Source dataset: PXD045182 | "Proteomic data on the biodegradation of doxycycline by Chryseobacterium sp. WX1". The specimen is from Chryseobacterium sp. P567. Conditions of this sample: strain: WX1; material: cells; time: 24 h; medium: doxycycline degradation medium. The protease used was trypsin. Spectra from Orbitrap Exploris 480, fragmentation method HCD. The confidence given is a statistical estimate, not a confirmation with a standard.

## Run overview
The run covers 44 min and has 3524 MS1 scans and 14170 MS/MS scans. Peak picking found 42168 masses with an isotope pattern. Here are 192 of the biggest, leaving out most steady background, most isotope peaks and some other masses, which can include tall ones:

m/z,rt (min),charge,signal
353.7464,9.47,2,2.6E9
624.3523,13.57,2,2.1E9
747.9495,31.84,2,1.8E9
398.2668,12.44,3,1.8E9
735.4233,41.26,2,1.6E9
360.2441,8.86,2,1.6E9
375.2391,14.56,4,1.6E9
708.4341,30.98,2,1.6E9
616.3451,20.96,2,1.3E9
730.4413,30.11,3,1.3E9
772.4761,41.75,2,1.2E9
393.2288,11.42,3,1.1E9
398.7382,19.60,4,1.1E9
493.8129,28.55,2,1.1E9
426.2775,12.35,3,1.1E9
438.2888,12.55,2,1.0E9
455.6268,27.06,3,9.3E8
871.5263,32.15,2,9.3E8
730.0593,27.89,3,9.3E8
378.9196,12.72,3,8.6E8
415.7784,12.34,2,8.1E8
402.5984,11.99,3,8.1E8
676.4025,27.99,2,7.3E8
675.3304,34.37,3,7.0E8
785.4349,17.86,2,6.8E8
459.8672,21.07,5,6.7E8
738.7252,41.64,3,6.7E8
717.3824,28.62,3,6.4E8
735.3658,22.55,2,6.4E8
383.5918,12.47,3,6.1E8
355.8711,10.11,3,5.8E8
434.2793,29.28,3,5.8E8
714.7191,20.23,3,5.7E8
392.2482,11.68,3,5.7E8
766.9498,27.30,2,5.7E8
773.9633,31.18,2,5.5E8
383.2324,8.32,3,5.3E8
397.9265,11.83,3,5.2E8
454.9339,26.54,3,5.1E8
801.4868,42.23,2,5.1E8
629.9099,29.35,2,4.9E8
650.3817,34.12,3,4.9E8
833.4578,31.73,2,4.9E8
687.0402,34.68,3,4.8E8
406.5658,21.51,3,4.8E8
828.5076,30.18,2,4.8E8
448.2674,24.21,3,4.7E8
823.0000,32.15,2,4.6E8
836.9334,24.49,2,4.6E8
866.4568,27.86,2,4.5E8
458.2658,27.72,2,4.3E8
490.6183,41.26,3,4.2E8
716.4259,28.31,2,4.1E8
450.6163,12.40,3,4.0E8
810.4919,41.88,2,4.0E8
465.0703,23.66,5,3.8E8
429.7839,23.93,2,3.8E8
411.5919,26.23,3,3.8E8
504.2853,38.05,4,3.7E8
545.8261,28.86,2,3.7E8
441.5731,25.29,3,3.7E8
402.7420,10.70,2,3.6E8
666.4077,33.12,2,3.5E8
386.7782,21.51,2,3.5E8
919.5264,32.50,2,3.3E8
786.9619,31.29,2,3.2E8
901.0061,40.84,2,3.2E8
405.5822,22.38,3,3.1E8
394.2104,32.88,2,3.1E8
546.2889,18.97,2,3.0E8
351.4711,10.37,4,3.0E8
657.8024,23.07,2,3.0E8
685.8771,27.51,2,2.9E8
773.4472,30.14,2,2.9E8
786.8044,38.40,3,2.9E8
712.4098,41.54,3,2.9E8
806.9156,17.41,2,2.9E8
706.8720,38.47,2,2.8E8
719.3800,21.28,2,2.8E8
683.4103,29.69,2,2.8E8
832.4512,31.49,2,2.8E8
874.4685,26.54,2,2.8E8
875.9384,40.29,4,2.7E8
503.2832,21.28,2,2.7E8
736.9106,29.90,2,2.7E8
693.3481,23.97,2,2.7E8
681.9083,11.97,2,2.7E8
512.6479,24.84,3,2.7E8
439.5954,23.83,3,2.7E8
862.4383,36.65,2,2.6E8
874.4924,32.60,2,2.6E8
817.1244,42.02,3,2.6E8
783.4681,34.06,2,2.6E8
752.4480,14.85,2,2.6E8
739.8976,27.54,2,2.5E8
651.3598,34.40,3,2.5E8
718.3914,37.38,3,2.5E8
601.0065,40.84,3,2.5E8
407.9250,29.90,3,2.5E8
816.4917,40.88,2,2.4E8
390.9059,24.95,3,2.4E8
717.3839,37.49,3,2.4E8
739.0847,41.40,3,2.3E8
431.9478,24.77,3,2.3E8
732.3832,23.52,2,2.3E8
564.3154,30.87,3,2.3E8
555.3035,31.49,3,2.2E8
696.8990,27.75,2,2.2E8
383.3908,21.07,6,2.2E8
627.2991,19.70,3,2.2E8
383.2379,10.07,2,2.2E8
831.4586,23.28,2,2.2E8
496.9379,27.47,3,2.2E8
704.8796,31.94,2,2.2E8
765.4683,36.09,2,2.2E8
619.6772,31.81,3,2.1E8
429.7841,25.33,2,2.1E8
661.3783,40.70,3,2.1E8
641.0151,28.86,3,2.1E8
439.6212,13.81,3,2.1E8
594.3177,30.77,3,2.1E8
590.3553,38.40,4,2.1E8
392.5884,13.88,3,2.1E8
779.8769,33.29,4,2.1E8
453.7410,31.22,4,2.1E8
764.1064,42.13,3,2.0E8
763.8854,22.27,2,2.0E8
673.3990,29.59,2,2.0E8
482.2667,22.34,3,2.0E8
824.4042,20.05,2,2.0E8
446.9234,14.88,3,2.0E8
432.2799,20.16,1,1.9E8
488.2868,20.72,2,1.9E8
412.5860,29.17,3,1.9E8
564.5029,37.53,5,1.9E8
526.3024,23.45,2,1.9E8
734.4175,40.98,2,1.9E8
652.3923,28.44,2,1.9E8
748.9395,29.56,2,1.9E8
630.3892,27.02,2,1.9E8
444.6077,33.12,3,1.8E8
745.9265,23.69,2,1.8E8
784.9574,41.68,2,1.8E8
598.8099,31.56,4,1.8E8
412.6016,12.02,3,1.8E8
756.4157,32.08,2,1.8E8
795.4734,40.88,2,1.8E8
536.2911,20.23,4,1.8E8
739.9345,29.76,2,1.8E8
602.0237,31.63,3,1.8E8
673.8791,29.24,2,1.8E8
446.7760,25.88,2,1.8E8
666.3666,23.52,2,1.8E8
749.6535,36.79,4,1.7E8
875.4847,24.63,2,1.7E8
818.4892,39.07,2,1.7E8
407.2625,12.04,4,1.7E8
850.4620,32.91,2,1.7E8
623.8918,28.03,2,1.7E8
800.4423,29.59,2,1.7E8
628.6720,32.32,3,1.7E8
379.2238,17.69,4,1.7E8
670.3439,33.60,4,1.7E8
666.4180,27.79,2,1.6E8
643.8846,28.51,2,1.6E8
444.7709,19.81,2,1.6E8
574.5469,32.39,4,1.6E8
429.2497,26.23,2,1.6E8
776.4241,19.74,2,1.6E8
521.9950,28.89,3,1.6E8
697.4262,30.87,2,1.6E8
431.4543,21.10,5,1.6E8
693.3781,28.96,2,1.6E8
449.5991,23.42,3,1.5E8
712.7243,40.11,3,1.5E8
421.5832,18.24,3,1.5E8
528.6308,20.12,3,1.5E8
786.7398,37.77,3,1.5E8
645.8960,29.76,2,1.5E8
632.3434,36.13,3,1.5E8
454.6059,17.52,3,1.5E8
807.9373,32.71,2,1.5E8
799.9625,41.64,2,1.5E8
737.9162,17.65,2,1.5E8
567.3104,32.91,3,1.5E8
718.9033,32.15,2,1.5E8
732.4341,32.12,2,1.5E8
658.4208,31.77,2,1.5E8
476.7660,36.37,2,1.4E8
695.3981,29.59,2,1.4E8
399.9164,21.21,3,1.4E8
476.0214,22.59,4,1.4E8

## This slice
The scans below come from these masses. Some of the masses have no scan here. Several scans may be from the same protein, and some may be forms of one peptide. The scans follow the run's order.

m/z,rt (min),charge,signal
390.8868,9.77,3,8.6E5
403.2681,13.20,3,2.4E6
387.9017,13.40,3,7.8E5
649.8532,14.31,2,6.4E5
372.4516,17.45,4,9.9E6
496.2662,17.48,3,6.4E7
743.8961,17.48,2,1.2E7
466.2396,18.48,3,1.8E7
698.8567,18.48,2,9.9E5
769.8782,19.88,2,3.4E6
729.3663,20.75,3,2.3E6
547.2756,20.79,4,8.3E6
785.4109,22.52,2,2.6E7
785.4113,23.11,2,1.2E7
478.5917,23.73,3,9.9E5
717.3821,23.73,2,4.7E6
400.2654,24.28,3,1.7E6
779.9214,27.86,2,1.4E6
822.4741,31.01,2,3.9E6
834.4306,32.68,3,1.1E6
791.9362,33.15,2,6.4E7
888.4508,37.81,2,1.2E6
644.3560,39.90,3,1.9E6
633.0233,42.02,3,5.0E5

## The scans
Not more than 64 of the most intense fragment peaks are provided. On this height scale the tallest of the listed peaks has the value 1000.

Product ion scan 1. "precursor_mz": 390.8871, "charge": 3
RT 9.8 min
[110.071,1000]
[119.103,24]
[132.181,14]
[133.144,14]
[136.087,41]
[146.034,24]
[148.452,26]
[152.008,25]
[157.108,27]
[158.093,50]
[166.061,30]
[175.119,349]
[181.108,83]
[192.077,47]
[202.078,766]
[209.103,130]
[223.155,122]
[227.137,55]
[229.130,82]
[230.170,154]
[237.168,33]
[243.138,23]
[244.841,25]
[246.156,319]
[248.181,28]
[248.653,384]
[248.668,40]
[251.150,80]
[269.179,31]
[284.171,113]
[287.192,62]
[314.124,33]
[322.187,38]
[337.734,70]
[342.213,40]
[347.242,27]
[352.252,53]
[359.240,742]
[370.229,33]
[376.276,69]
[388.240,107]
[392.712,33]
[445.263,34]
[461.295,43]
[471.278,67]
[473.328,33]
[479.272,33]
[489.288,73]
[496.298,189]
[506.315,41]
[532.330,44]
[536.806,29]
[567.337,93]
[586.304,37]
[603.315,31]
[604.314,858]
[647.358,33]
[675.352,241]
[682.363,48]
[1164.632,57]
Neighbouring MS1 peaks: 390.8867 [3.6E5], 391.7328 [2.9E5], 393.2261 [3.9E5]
Ranked matches:
  [+229.1629]-GTTDAHIAR, probability 99%
From: Glycerol kinase (glpK, A0A411DNH5, Chryseobacterium indologenes)
Ions assigned: imm(H) 110.071 | y1-H2O 157.108 | y1-NH3 158.093 | y1 175.119 | int(AH-CO) 181.108 | int(AH) 209.103 | int(HI-CO) 223.155 | y2-NH3 229.130 | intact tag 230.170 | y2 246.156 | y4(2+) 248.653 | int(HI) 251.150 | y5(2+) 284.171 | b1 287.192 | int(AHI) 322.187 | y3-NH3 342.213 | y3 359.240 | b2-H2O 370.229 | b2 388.240 | a3 461.295 | b3-H2O 471.278 | y4-NH3 479.272 | b3 489.288 | y4 496.298 | y5 567.337 | b4-H2O 586.304 | b4 604.314 | a5 647.358 | b5 675.352 | y6 682.363

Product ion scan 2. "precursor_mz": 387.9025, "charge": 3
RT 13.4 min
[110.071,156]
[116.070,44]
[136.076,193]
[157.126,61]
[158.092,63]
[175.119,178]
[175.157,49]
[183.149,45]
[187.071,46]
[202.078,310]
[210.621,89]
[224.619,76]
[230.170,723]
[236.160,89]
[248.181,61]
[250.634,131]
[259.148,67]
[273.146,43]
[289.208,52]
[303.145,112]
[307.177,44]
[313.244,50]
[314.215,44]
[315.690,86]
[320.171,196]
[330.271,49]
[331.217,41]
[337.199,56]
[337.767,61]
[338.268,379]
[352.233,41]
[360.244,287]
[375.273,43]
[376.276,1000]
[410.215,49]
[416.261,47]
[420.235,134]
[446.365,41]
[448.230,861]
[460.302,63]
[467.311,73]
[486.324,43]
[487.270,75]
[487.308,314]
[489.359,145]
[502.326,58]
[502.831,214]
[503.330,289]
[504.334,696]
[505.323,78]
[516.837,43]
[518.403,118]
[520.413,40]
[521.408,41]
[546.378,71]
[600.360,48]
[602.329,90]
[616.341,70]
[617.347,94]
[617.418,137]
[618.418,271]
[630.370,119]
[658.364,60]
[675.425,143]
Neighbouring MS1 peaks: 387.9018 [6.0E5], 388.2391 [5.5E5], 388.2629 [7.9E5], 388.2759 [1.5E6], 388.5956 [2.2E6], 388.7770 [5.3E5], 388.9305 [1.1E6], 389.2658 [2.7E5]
Ranked matches:
  YRQPLQK[+229.1629], probability 95%
From: tRNA-specific 2-thiouridylase MnmA (mnmA, A0A411DS23, Chryseobacterium indologenes)
Ions assigned: imm(Y) 136.076 | b3(2+) 224.619 | intact tag 230.170 | b4(2+) 273.146 | b2-NH3 303.145 | b2 320.171 | y1 376.276 | a3 420.235 | b3 448.230 | y2-H2O 486.324 | y2-NH3 487.308 | y2 504.334 | y3 617.418 | a5 630.370 | b5 658.364

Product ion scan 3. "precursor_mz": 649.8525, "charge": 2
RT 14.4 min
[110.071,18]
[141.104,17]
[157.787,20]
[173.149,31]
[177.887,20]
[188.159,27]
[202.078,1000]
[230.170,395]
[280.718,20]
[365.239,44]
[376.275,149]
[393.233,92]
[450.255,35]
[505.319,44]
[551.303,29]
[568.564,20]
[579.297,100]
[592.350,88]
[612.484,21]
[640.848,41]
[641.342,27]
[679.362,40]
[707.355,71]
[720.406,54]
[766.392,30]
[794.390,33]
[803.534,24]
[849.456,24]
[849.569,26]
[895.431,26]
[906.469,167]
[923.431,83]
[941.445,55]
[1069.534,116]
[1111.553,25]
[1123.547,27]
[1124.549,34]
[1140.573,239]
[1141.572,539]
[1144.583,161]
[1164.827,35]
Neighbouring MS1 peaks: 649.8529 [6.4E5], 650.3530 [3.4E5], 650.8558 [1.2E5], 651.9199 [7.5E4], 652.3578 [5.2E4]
Ranked matches:
  [+229.1629]-YGEQSEK[+229.1629], probability 95%
From: Pyrophosphatase (EG352_13075, A0A1Z3W5E4, Chryseobacterium indologenes)
Ions assigned: intact tag 230.170 | a1 365.239 | y1 376.275 | b1 393.233 | b2 450.255 | y2 505.319 | a3 551.303 | b3 579.297 | y3 592.350 | parent-H2O(2+) 640.848 | parent-NH3(2+) 641.342 | a4 679.362 | b4 707.355 | y4 720.406 | a5 766.392 | b5 794.390 | y5 849.456 | a6 895.431 | y6 906.469 | b6 923.431

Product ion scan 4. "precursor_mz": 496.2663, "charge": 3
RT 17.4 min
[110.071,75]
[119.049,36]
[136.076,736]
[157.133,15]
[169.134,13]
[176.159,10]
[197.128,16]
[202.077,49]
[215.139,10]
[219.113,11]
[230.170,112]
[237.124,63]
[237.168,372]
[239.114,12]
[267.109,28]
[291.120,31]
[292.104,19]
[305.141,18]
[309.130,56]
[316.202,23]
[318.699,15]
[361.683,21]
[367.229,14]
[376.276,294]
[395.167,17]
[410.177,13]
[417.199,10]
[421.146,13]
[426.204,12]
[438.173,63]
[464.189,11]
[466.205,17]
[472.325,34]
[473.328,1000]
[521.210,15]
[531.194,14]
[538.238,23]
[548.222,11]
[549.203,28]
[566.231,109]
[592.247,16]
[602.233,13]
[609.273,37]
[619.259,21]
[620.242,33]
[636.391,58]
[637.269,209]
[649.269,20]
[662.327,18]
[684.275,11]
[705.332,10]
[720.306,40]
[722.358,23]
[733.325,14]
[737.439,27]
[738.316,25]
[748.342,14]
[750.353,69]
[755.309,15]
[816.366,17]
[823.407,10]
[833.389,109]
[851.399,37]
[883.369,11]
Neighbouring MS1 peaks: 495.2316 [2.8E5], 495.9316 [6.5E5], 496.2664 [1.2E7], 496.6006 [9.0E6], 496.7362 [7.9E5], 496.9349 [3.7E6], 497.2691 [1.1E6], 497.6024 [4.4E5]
Ranked matches:
  GNHEGAALTYPK[+229.1629], probability 99%
From: Phosphoesterase (AOB46_16590, A0A0N0IV14, Chryseobacterium indologenes)
Ions assigned: imm(H) 110.071 | imm(Y) 136.076 | int(LT-H2O) 197.128 | int(LT) 215.139 | intact tag 230.170 | y2(2+) 237.168 | int(HE-CO) 239.114 | int(HE) 267.109 | b3-H2O 291.120 | b3-NH3 292.104 | b3 309.130 | y3(2+) 318.699 | y1 376.276 | int(HEGA) 395.167 | a4 410.177 | b9-H2O(2+) 417.199 | b4-NH3 421.146 | b9(2+) 426.204 | b4 438.173 | y2 473.328 | a6 538.238 | b6-H2O 548.222 | b6-NH3 549.203 | b6 566.231 | a7 609.273 | b7-H2O 619.259 | b7-NH3 620.242 | y3 636.391 | b7 637.269 | a8 722.358 | b8-NH3 733.325 | y4 737.439 | b8 750.353 | a9 823.407 | b9-H2O 833.389 | b9 851.399

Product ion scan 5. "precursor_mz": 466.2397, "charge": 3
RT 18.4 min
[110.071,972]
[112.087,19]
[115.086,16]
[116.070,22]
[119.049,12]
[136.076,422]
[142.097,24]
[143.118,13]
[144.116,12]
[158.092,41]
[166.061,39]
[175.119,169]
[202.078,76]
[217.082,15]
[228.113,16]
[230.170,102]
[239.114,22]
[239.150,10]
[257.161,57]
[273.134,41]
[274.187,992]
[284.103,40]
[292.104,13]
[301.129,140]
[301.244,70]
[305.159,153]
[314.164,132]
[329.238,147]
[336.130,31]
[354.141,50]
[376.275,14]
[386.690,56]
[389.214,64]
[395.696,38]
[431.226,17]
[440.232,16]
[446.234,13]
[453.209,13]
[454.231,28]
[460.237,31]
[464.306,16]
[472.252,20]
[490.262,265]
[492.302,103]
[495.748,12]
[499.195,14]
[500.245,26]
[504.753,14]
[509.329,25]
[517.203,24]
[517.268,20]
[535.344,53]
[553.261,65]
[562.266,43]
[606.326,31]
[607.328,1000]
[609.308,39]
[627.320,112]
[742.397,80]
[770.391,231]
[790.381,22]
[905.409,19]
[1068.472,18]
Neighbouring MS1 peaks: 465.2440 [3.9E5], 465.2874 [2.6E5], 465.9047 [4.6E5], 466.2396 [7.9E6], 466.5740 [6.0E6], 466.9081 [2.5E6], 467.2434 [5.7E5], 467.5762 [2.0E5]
Ranked matches:
  [+229.1629]-VYDYHTDVR, probability 99%
From: NAD(P)H-dependent oxidoreductase (EU348_08940, A0A411DLQ3, Chryseobacterium indologenes)
Ions assigned: imm(H) 110.071 | imm(R-NH3) 112.087 | imm(Y) 136.076 | y1-NH3 158.092 | y1 175.119 | int(TD) 217.082 | intact tag 230.170 | int(HT) 239.114 | y2-NH3 257.161 | int(YH-CO) 273.134 | y2 274.187 | int(YH) 301.129 | a1 301.244 | y5-H2O(2+) 305.159 | y5(2+) 314.164 | b1 329.238 | int(HTD-H2O) 336.130 | int(HTD) 354.141 | y6-H2O(2+) 386.690 | y3 389.214 | y6(2+) 395.696 | y7(2+) 453.209 | b5(2+) 454.231 | parent-H2O(3+) 460.237 | a2 464.306 | y4-H2O 472.252 | y4 490.262 | b2 492.302 | b6-H2O(2+) 495.748 | b6(2+) 504.753 | int(DYHT) 517.203 | b7-H2O(2+) 553.261 | b7(2+) 562.266 | b3 607.328 | y5-H2O 609.308 | y5 627.320 | a4 742.397 | b4 770.391 | y6 790.381 | y7 905.409 | y8 1068.472

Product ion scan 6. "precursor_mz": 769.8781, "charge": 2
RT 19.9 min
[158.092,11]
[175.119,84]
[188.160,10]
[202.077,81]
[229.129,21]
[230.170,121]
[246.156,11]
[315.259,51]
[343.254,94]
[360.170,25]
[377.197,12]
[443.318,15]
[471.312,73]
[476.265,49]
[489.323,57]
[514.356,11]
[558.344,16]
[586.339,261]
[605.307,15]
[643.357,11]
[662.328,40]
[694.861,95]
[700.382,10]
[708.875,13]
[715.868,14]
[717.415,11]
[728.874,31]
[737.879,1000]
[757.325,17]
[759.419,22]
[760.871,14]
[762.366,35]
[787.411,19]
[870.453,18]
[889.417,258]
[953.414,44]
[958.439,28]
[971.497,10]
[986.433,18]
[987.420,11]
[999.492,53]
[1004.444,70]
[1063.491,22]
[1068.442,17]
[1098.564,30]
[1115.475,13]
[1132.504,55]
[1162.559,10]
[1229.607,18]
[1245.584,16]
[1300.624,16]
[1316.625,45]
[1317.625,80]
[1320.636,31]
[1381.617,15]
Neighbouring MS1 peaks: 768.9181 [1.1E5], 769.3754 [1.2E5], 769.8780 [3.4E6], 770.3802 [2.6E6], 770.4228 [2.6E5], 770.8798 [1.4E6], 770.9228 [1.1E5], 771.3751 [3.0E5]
Ranked matches:
  [+229.1629]-LENGGSM[+15.9949]EVMAR, probability 99%
From: a variant or close relative of tRNA-specific 2-thiouridylase MnmA (mnmA, A0A411DS23, Chryseobacterium indologenes)
Ions assigned: y1-NH3 158.092 | y1 175.119 | y2-NH3 229.129 | intact tag 230.170 | y2 246.156 | a1 315.259 | b1 343.254 | y3-NH3 360.170 | y3 377.197 | y4 476.265 | a3 558.344 | b3 586.339 | y5 605.307 | b4 643.357 | b5 700.382 | parent-CH4SO(2+) 737.879 | a6 759.419 | parent-H2O(2+) 760.871 | b6 787.411 | b7-CH4SO 870.453 | y9-CH4SO 889.417 | y9 953.414 | b8-CH4SO 999.492 | b8 1063.491 | b9-CH4SO 1098.564 | y11-CH4SO 1132.504 | b9 1162.559 | b10-CH4SO 1229.607

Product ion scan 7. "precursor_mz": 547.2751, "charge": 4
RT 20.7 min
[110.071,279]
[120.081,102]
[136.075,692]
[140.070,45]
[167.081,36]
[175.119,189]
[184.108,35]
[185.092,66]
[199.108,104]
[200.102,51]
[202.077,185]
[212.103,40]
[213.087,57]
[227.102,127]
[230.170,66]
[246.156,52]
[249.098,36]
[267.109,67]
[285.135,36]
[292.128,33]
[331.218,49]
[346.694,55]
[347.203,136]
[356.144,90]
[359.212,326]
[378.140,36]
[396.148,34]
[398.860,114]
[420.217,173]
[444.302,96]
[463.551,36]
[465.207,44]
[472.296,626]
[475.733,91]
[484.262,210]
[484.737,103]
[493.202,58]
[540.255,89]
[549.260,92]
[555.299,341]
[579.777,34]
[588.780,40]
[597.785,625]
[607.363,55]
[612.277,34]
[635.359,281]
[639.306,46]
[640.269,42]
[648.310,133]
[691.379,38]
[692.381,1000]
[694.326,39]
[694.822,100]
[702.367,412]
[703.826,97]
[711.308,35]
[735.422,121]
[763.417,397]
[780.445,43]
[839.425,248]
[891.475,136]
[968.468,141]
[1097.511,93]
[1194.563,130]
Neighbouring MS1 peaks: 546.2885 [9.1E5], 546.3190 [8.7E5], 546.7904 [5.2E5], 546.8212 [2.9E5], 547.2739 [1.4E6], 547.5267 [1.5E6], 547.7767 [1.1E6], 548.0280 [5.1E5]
Ranked matches:
  [+229.1629]-EIYGAQTPEEHFAHTAR, probability 99%
From: NAD(P)H-dependent oxidoreductase (EU348_08940, A0A411DLQ3, Chryseobacterium indologenes)
Ions assigned: imm(H) 110.071 | imm(F) 120.081 | imm(Y) 136.075 | y1 175.119 | int(TP) 199.108 | int(AQ) 200.102 | int(PE) 227.102 | intact tag 230.170 | y2 246.156 | int(EH-H2O) 249.098 | int(EH) 267.109 | int(HF) 285.135 | int(YGA) 292.128 | a1 331.218 | y3 347.203 | int(PEE) 356.144 | b1 359.212 | int(EEH-H2O) 378.140 | int(EEH) 396.148 | y10(3+) 398.860 | y7(2+) 420.217 | a2 444.302 | b2 472.296 | y8-H2O(2+) 475.733 | y4 484.262 | y8(2+) 484.737 | int(PEEH) 493.202 | y9-H2O(2+) 540.255 | y9(2+) 549.260 | y5 555.299 | y10-H2O(2+) 588.780 | y10(2+) 597.785 | a3 607.363 | b3 635.359 | y11-H2O(2+) 639.306 | int(PEEHF) 640.269 | y11(2+) 648.310 | b4 692.381 | y6 702.367 | y12-NH3(2+) 703.826 | int(PEEHFA) 711.308 | a5 735.422 | b5 763.417 | y7 839.425 | b6 891.475 | y8 968.468 | y9 1097.511 | y10 1194.563

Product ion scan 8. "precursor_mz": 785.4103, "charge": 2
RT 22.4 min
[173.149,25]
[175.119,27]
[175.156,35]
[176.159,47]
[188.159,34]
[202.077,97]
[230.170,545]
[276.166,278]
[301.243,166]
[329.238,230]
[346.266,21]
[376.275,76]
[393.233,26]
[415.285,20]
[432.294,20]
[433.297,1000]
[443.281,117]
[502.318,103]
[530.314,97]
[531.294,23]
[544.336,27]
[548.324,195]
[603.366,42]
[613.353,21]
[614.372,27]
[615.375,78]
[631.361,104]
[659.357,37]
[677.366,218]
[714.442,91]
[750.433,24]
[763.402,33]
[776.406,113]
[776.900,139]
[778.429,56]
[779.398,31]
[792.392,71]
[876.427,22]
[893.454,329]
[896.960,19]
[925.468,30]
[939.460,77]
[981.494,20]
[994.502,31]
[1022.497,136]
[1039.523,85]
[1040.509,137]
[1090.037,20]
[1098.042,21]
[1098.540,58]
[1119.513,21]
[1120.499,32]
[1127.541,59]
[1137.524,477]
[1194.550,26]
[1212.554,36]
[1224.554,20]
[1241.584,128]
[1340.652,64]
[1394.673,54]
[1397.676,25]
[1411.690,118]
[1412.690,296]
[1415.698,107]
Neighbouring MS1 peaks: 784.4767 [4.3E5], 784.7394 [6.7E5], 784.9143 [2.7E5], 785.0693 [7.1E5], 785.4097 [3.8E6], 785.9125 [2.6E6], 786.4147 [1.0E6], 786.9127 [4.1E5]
Ranked matches:
  [+229.1629]-VNSTFDEN[+0.9840]GK[+229.1629], probability 99%
From: tRNA-specific 2-thiouridylase MnmA (mnmA, A0A411DS23, Chryseobacterium indologenes)
Ions assigned: intact tag 230.170 | a1 301.243 | b1 329.238 | y1 376.275 | a2 415.285 | y2 433.297 | b2 443.281 | a3 502.318 | b3 530.314 | y3-NH3 531.294 | y3 548.324 | a4 603.366 | b4-H2O 613.353 | b4 631.361 | y4-H2O 659.357 | y4 677.366 | a5 750.433 | parent-H2O(2+) 776.406 | parent-NH3(2+) 776.900 | b5 778.429 | y5 792.392 | b6-NH3 876.427 | b6 893.454 | y6 939.460 | a7 994.502 | b7 1022.497 | y7 1040.509 | b8-H2O 1119.513 | b8-NH3 1120.499 | y8 1127.541 | b8 1137.524 | b9 1194.550 | y9-NH3 1224.554 | y9 1241.584

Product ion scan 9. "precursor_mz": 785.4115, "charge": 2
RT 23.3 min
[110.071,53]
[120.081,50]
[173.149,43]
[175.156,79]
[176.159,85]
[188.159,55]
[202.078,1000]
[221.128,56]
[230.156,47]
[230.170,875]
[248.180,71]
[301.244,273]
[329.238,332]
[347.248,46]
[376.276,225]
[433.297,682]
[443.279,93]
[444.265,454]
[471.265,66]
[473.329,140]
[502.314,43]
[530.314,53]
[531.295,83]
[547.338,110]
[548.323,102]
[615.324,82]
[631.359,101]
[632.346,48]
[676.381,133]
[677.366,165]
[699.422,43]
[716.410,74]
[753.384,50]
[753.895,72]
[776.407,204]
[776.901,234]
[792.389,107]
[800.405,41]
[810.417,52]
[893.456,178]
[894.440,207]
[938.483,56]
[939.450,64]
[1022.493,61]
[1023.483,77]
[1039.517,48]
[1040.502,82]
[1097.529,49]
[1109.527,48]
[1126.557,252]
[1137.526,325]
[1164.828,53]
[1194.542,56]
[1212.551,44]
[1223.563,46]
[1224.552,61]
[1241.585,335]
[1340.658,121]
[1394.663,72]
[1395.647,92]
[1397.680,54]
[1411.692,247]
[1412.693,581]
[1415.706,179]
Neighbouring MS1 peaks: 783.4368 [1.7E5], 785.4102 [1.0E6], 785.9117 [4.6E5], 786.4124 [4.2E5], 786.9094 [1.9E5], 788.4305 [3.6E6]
Same precursor as scan 8. Recurring here: scan 8's y1, y2, y3, y4, y5, y6, y7 and y9.
Ranked matches:
  [+229.1629]-VNSTFDEN[+0.9840]GK[+229.1629], probability 65%
  [+229.1629]-VN[+0.9840]STFDENGK[+229.1629], probability 35%
From: tRNA-specific 2-thiouridylase MnmA (mnmA, A0A411DS23, Chryseobacterium indologenes)
Ions assigned (best match): imm(F) 120.081 | intact tag 230.170 | a1 301.244 | b1 329.238 | y1 376.276 | y2 433.297 | b2 443.279 | a3 502.314 | b3 530.314 | y3-NH3 531.295 | y3 548.323 | b4 631.359 | y4 677.366 | parent-H2O(2+) 776.407 | parent-NH3(2+) 776.901 | y5 792.389 | b6 893.456 | y6 939.450 | b7 1022.493 | y7-NH3 1023.483 | y7 1040.502 | y8-H2O 1109.527 | b8 1137.526 | b9 1194.542 | y9-H2O 1223.563 | y9-NH3 1224.552 | y9 1241.585

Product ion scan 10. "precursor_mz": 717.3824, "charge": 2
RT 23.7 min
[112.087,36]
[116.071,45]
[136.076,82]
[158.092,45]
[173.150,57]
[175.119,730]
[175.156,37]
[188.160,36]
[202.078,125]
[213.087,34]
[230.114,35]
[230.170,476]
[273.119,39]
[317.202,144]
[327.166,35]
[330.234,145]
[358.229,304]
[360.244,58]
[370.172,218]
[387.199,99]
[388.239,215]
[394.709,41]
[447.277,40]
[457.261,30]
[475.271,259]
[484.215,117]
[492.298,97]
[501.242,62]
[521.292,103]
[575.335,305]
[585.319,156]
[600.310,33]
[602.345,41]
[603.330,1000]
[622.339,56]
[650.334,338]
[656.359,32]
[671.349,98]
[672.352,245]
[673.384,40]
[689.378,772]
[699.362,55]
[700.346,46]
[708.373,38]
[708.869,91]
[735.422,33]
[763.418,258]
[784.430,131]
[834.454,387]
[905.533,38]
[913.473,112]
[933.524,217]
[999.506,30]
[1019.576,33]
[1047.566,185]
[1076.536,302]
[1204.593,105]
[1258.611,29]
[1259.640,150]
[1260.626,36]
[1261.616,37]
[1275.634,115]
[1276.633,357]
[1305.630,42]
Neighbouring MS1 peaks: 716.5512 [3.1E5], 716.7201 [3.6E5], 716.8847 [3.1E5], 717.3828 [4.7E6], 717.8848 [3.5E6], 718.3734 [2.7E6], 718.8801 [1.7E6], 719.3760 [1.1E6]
Ranked matches:
  [+229.1629]-QYEIAVNPDR, probability 99%
From: CusA/CzcA family heavy metal efflux RND transporter (EG352_07705, A0AAD0YVE4, Chryseobacterium indologenes)
Ions assigned: imm(R-NH3) 112.087 | imm(Y) 136.076 | y1-NH3 158.092 | y1 175.119 | int(PD) 213.087 | intact tag 230.170 | y2-NH3 273.119 | a1 330.234 | b1 358.229 | y3-NH3 370.172 | y3 387.199 | y4-NH3 484.215 | y4 501.242 | b2 521.292 | y5 600.310 | a3 622.339 | b3 650.334 | y6 671.349 | parent-H2O(2+) 708.373 | parent-NH3(2+) 708.869 | a4 735.422 | b4 763.418 | y7 784.430 | b5 834.454 | a6 905.533 | y8 913.473 | b6 933.524 | a7 1019.576 | b7 1047.566 | y9 1076.536 | b9 1259.640

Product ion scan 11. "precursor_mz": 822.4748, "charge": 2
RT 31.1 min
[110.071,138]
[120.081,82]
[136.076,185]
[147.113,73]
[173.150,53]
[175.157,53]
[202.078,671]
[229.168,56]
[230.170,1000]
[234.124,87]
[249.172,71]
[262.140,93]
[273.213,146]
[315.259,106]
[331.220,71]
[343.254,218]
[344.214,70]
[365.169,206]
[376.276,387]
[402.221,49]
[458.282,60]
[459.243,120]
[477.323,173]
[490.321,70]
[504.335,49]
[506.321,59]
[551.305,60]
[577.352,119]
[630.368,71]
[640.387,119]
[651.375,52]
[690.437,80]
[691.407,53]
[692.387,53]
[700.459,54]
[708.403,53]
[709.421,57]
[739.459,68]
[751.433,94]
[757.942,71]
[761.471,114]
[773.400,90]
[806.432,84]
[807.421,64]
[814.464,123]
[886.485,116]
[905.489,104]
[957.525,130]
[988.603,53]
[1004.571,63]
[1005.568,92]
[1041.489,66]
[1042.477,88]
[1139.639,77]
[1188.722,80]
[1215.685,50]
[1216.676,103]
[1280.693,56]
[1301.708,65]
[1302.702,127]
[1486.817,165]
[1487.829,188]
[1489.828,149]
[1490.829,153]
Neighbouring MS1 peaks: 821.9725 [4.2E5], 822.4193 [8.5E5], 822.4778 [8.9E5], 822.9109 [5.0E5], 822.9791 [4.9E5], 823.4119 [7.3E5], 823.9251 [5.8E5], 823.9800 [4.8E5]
Ranked matches:
  [+229.1629]-LYGENVVYTK[+229.1629], probability 98%
From: Polyamine aminopropyltransferase (speE, A0A411DND5, Chryseobacterium indologenes)
Ions assigned: imm(Y) 136.076 | intact tag 230.170 | a1 315.259 | b1 343.254 | y1 376.276 | y2 477.323 | b2 506.321 | y3 640.387 | b4 692.387 | y4 739.459 | b5 806.432 | b6 905.489 | b7 1004.571 | y9 1301.708

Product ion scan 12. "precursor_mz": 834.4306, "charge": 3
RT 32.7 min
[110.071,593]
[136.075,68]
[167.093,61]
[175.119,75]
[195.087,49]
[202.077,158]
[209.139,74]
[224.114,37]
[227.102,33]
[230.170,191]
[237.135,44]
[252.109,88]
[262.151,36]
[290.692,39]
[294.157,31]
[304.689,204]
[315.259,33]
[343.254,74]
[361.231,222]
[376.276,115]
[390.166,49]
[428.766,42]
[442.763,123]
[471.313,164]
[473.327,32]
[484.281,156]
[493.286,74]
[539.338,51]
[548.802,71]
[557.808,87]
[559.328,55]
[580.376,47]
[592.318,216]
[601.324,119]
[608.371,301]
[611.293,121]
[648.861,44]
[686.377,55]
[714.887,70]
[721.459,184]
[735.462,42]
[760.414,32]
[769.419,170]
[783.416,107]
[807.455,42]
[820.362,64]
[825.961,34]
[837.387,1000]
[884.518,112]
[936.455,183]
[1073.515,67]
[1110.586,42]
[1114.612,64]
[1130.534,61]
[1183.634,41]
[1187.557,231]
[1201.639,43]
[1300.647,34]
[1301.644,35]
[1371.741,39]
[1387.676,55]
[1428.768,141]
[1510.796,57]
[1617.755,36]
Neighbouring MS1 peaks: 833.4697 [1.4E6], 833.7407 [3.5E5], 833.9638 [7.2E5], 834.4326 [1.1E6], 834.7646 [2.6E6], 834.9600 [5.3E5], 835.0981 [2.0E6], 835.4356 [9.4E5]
Ranked matches:
  [+229.1629]-IQHLYTESLGGHVPEYWSR, probability 99%
From: Esterase family protein (EU348_10560, A0A411DMK2, Chryseobacterium indologenes)
Ions assigned: imm(H) 110.071 | imm(Y) 136.075 | int(GH-CO) 167.093 | y1 175.119 | int(GH) 195.087 | int(HV-CO) 209.139 | int(PE) 227.102 | intact tag 230.170 | int(HV) 237.135 | int(GGH) 252.109 | y2 262.151 | int(GHV) 294.157 | b3(2+) 304.689 | a1 315.259 | b1 343.254 | b4(2+) 361.231 | int(PEY) 390.166 | b5(2+) 442.763 | b2 471.313 | b6-H2O(2+) 484.281 | b6(2+) 493.286 | b7-H2O(2+) 548.802 | b7(2+) 557.808 | a3 580.376 | b8-H2O(2+) 592.318 | b8(2+) 601.324 | b3 608.371 | y4 611.293 | b9-H2O(2+) 648.861 | b10(2+) 686.377 | b11(2+) 714.887 | b4 721.459 | b12(2+) 783.416 | y6-NH3 820.362 | y6 837.387 | b5 884.518 | y7 936.455 | y8 1073.515 | b7 1114.612 | y9 1130.534 | b8-H2O 1183.634 | y10 1187.557 | b8 1201.639 | y11 1300.647 | y11 M+1 1301.644 | b10 1371.741 | y12 1387.676 | b11 1428.768 | y14 1617.755

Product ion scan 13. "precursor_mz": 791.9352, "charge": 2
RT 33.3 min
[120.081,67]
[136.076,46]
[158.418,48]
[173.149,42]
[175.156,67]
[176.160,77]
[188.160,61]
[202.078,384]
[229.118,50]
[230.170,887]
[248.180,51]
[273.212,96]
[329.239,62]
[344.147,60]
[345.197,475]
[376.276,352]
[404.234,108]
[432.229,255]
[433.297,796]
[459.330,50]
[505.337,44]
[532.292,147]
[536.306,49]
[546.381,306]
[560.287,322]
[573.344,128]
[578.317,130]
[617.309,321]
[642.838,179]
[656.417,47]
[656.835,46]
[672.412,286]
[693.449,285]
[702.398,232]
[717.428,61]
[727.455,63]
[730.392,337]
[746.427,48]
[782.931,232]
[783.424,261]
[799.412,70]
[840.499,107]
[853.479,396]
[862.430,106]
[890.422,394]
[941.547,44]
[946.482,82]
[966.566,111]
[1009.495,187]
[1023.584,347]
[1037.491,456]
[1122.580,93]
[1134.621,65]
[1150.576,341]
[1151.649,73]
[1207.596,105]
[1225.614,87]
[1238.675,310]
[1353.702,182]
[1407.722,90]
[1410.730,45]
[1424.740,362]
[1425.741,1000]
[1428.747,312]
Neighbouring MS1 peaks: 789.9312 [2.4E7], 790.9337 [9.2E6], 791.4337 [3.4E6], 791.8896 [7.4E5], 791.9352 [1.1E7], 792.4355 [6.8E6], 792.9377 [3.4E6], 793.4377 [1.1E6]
Ranked matches:
  [+229.1629]-DSQGLC[+57.0215]FIGK[+229.1629], probability 99%
From: tRNA-specific 2-thiouridylase MnmA (mnmA, A0A411DS23, Chryseobacterium indologenes)
Ions assigned: imm(F) 120.081 | intact tag 230.170 | b1 345.197 | y1 376.276 | a2 404.234 | b2 432.229 | y2 433.297 | a3 532.292 | y3 546.381 | b3 560.287 | b4 617.309 | y4 693.449 | a5 702.398 | b5 730.392 | parent-H2O(2+) 782.931 | parent-NH3(2+) 783.424 | y5 853.479 | a6 862.430 | b6 890.422 | y6 966.566 | a7 1009.495 | y7 1023.584 | b7 1037.491 | a8 1122.580 | y8-NH3 1134.621 | b8 1150.576 | y8 1151.649 | b9 1207.596 | y9 1238.675

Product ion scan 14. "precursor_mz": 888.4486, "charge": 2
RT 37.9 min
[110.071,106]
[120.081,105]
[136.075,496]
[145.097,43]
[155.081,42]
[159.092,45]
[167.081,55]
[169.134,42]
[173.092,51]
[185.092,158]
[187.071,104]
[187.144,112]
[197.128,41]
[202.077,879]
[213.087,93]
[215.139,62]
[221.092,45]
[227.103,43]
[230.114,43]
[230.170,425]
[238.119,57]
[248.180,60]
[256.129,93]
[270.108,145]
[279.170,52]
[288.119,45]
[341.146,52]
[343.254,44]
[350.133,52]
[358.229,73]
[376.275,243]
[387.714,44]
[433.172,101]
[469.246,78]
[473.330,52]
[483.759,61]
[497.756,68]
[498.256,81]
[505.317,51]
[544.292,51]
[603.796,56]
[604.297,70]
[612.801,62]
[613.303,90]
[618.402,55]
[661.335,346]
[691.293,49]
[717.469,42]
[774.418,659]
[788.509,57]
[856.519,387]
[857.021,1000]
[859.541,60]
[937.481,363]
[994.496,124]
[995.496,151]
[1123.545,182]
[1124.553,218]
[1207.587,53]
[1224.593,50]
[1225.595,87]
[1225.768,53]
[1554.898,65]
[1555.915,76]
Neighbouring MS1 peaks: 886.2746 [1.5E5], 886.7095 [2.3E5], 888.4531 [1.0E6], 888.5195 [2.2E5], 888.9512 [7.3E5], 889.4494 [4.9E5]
Ranked matches:
  [+229.1629]-QSSEIYGETATTLF, probability 99%
From: Glycerol kinase (glpK, A0A411DNH5, Chryseobacterium indologenes)
Ions assigned: imm(F) 120.081 | imm(Y) 136.075 | intact tag 230.170 | int(GET-H2O) 270.108 | y2 279.170 | int(GET) 288.119 | int(YGE) 350.133 | b1 358.229 | b4 661.335 | b5 774.418 | b6 937.481 | b7 994.496 | b7 M+1 995.496 | b8 1123.545 | b8 M+1 1124.553 | b9 1224.593

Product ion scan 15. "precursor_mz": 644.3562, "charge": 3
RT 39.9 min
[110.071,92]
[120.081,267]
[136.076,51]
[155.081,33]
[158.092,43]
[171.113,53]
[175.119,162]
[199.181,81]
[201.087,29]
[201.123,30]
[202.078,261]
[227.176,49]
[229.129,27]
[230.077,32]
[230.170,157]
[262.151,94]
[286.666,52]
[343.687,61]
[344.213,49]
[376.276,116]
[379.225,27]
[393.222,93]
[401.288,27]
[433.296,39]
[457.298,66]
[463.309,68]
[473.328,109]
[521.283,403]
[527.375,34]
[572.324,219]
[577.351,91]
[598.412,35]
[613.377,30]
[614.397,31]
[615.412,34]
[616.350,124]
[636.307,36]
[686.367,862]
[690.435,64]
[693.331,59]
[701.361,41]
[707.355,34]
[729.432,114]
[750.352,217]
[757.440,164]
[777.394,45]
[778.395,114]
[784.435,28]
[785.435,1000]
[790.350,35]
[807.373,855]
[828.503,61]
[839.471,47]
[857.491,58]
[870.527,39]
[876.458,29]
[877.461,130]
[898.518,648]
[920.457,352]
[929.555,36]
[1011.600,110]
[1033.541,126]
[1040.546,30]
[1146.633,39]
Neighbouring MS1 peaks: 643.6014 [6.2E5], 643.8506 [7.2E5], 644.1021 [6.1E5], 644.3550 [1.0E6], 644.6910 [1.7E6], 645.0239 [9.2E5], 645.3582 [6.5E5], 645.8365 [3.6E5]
Ranked matches:
  [+229.1629]-NIDNVLILGGGDGFAAR, probability 99%
From: Polyamine aminopropyltransferase (speE, A0A411DND5, Chryseobacterium indologenes)
Ions assigned: imm(F) 120.081 | y1-NH3 158.092 | int(LG) 171.113 | y1 175.119 | int(LI-CO) 199.181 | int(LI) 227.176 | y2-NH3 229.129 | int(DN) 230.077 | intact tag 230.170 | b1 344.213 | b2 457.298 | y5 521.283 | b3 572.324 | y6 636.307 | b4 686.367 | y7 693.331 | y8 750.352 | a5 757.440 | b5 785.435 | y9-NH3 790.350 | y9 807.373 | a6 870.527 | b6 898.518 | y10 920.457 | b7 1011.600 | y11 1033.541 | y12 1146.633

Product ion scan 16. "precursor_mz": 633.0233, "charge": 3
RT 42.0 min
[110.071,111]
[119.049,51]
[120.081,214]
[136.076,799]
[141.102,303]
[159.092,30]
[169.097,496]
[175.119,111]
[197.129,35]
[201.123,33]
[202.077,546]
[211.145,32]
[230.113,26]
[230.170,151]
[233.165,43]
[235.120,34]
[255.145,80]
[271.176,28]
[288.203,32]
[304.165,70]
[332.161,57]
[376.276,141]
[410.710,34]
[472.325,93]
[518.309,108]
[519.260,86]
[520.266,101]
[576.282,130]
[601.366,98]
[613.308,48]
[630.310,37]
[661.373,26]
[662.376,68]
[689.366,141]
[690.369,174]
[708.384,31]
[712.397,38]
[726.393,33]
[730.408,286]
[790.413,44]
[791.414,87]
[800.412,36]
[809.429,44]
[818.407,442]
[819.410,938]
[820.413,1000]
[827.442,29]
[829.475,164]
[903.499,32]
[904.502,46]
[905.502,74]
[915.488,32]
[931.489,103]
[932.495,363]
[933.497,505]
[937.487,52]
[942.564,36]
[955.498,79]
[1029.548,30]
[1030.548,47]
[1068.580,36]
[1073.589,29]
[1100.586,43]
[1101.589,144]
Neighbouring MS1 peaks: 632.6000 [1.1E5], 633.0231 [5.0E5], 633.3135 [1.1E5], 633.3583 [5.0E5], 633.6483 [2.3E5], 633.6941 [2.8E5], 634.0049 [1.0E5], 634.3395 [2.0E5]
Ranked matches:
  IFQHSITQLVEEAIIR, probability 99%
From: DUF458 domain-containing protein (EU348_14575, A0A411DPP8, Chryseobacterium indologenes)
Ions assigned: imm(H) 110.071 | imm(F) 120.081 | y1 175.119 | a2 233.165 | y2-NH3 271.176 | y2 288.203 | y4 472.325 | y5 601.366 | b5 613.308 | b6-H2O 708.384 | y6-H2O 712.397 | b6 726.393 | y6 730.408 | b7-H2O 809.429 | b7 827.442 | y7 829.475 | b8-H2O 937.487 | y8 942.564 | b8 955.498 | b9 1068.580

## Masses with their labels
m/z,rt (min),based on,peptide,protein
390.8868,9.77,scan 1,[+229.1629]-GTTDAHIAR,glpK
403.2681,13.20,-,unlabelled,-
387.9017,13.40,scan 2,YRQPLQK[+229.1629],mnmA
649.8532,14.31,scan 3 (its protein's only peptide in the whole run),[+229.1629]-YGEQSEK[+229.1629],Pyrophosphatase (A0A1Z3W5E4) (rests on one peptide)
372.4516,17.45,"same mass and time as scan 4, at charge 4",GNHEGAALTYPK[+229.1629],Phosphoesterase (A0A0N0IV14)
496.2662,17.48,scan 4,GNHEGAALTYPK[+229.1629],Phosphoesterase (A0A0N0IV14)
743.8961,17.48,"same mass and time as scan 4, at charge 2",GNHEGAALTYPK[+229.1629],Phosphoesterase (A0A0N0IV14)
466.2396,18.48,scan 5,[+229.1629]-VYDYHTDVR,NAD(P)H-dependent oxidoreductase (A0A411DLQ3)
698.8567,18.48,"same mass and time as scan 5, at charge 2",[+229.1629]-VYDYHTDVR,NAD(P)H-dependent oxidoreductase (A0A411DLQ3)
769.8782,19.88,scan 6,[+229.1629]-LENGGSM[+15.9949]EVMAR,a variant or close relative of mnmA
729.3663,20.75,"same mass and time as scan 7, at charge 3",[+229.1629]-EIYGAQTPEEHFAHTAR,NAD(P)H-dependent oxidoreductase (A0A411DLQ3)
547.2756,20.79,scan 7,[+229.1629]-EIYGAQTPEEHFAHTAR,NAD(P)H-dependent oxidoreductase (A0A411DLQ3)
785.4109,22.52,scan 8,[+229.1629]-VNSTFDEN[+0.9840]GK[+229.1629],mnmA
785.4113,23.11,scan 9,[+229.1629]-VNSTFDEN[+0.9840]GK[+229.1629] (site uncertain),mnmA
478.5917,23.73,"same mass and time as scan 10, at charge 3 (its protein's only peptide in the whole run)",[+229.1629]-QYEIAVNPDR,CusA/CzcA family heavy metal efflux RND transporter (A0AAD0YVE4) (rests on one peptide)
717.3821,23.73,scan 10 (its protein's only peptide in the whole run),[+229.1629]-QYEIAVNPDR,CusA/CzcA family heavy metal efflux RND transporter (A0AAD0YVE4) (rests on one peptide)
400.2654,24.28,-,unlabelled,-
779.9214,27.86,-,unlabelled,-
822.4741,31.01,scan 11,[+229.1629]-LYGENVVYTK[+229.1629],speE
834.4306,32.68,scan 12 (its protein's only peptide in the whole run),[+229.1629]-IQHLYTESLGGHVPEYWSR,Esterase family protein (A0A411DMK2) (rests on one peptide)
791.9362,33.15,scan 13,[+229.1629]-DSQGLC[+57.0215]FIGK[+229.1629],mnmA
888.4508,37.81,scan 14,[+229.1629]-QSSEIYGETATTLF,glpK
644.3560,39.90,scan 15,[+229.1629]-NIDNVLILGGGDGFAAR,speE
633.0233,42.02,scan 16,IFQHSITQLVEEAIIR,DUF458 domain-containing protein (A0A411DPP8)

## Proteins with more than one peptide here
- Scans 1 and 14: 2 peptides of Glycerol kinase (glpK, A0A411DNH5, Chryseobacterium indologenes). These scans cover residues 219-232 and 369-377 of its 498 residues.
- Scans 2, 6, 8, 9 and 13: 4 peptides of tRNA-specific 2-thiouridylase MnmA (mnmA, A0A411DS23, Chryseobacterium indologenes) or of its close relatives.
- Scans 5 and 7: 2 peptides of NAD(P)H-dependent oxidoreductase (EU348_08940, A0A411DLQ3, Chryseobacterium indologenes). These scans cover residues 93-101 and 117-133 of its 210 residues.
- Scans 11 and 15: 2 peptides of Polyamine aminopropyltransferase (speE, A0A411DND5, Chryseobacterium indologenes). These scans cover residues 227-236 and 284-300 of its 504 residues.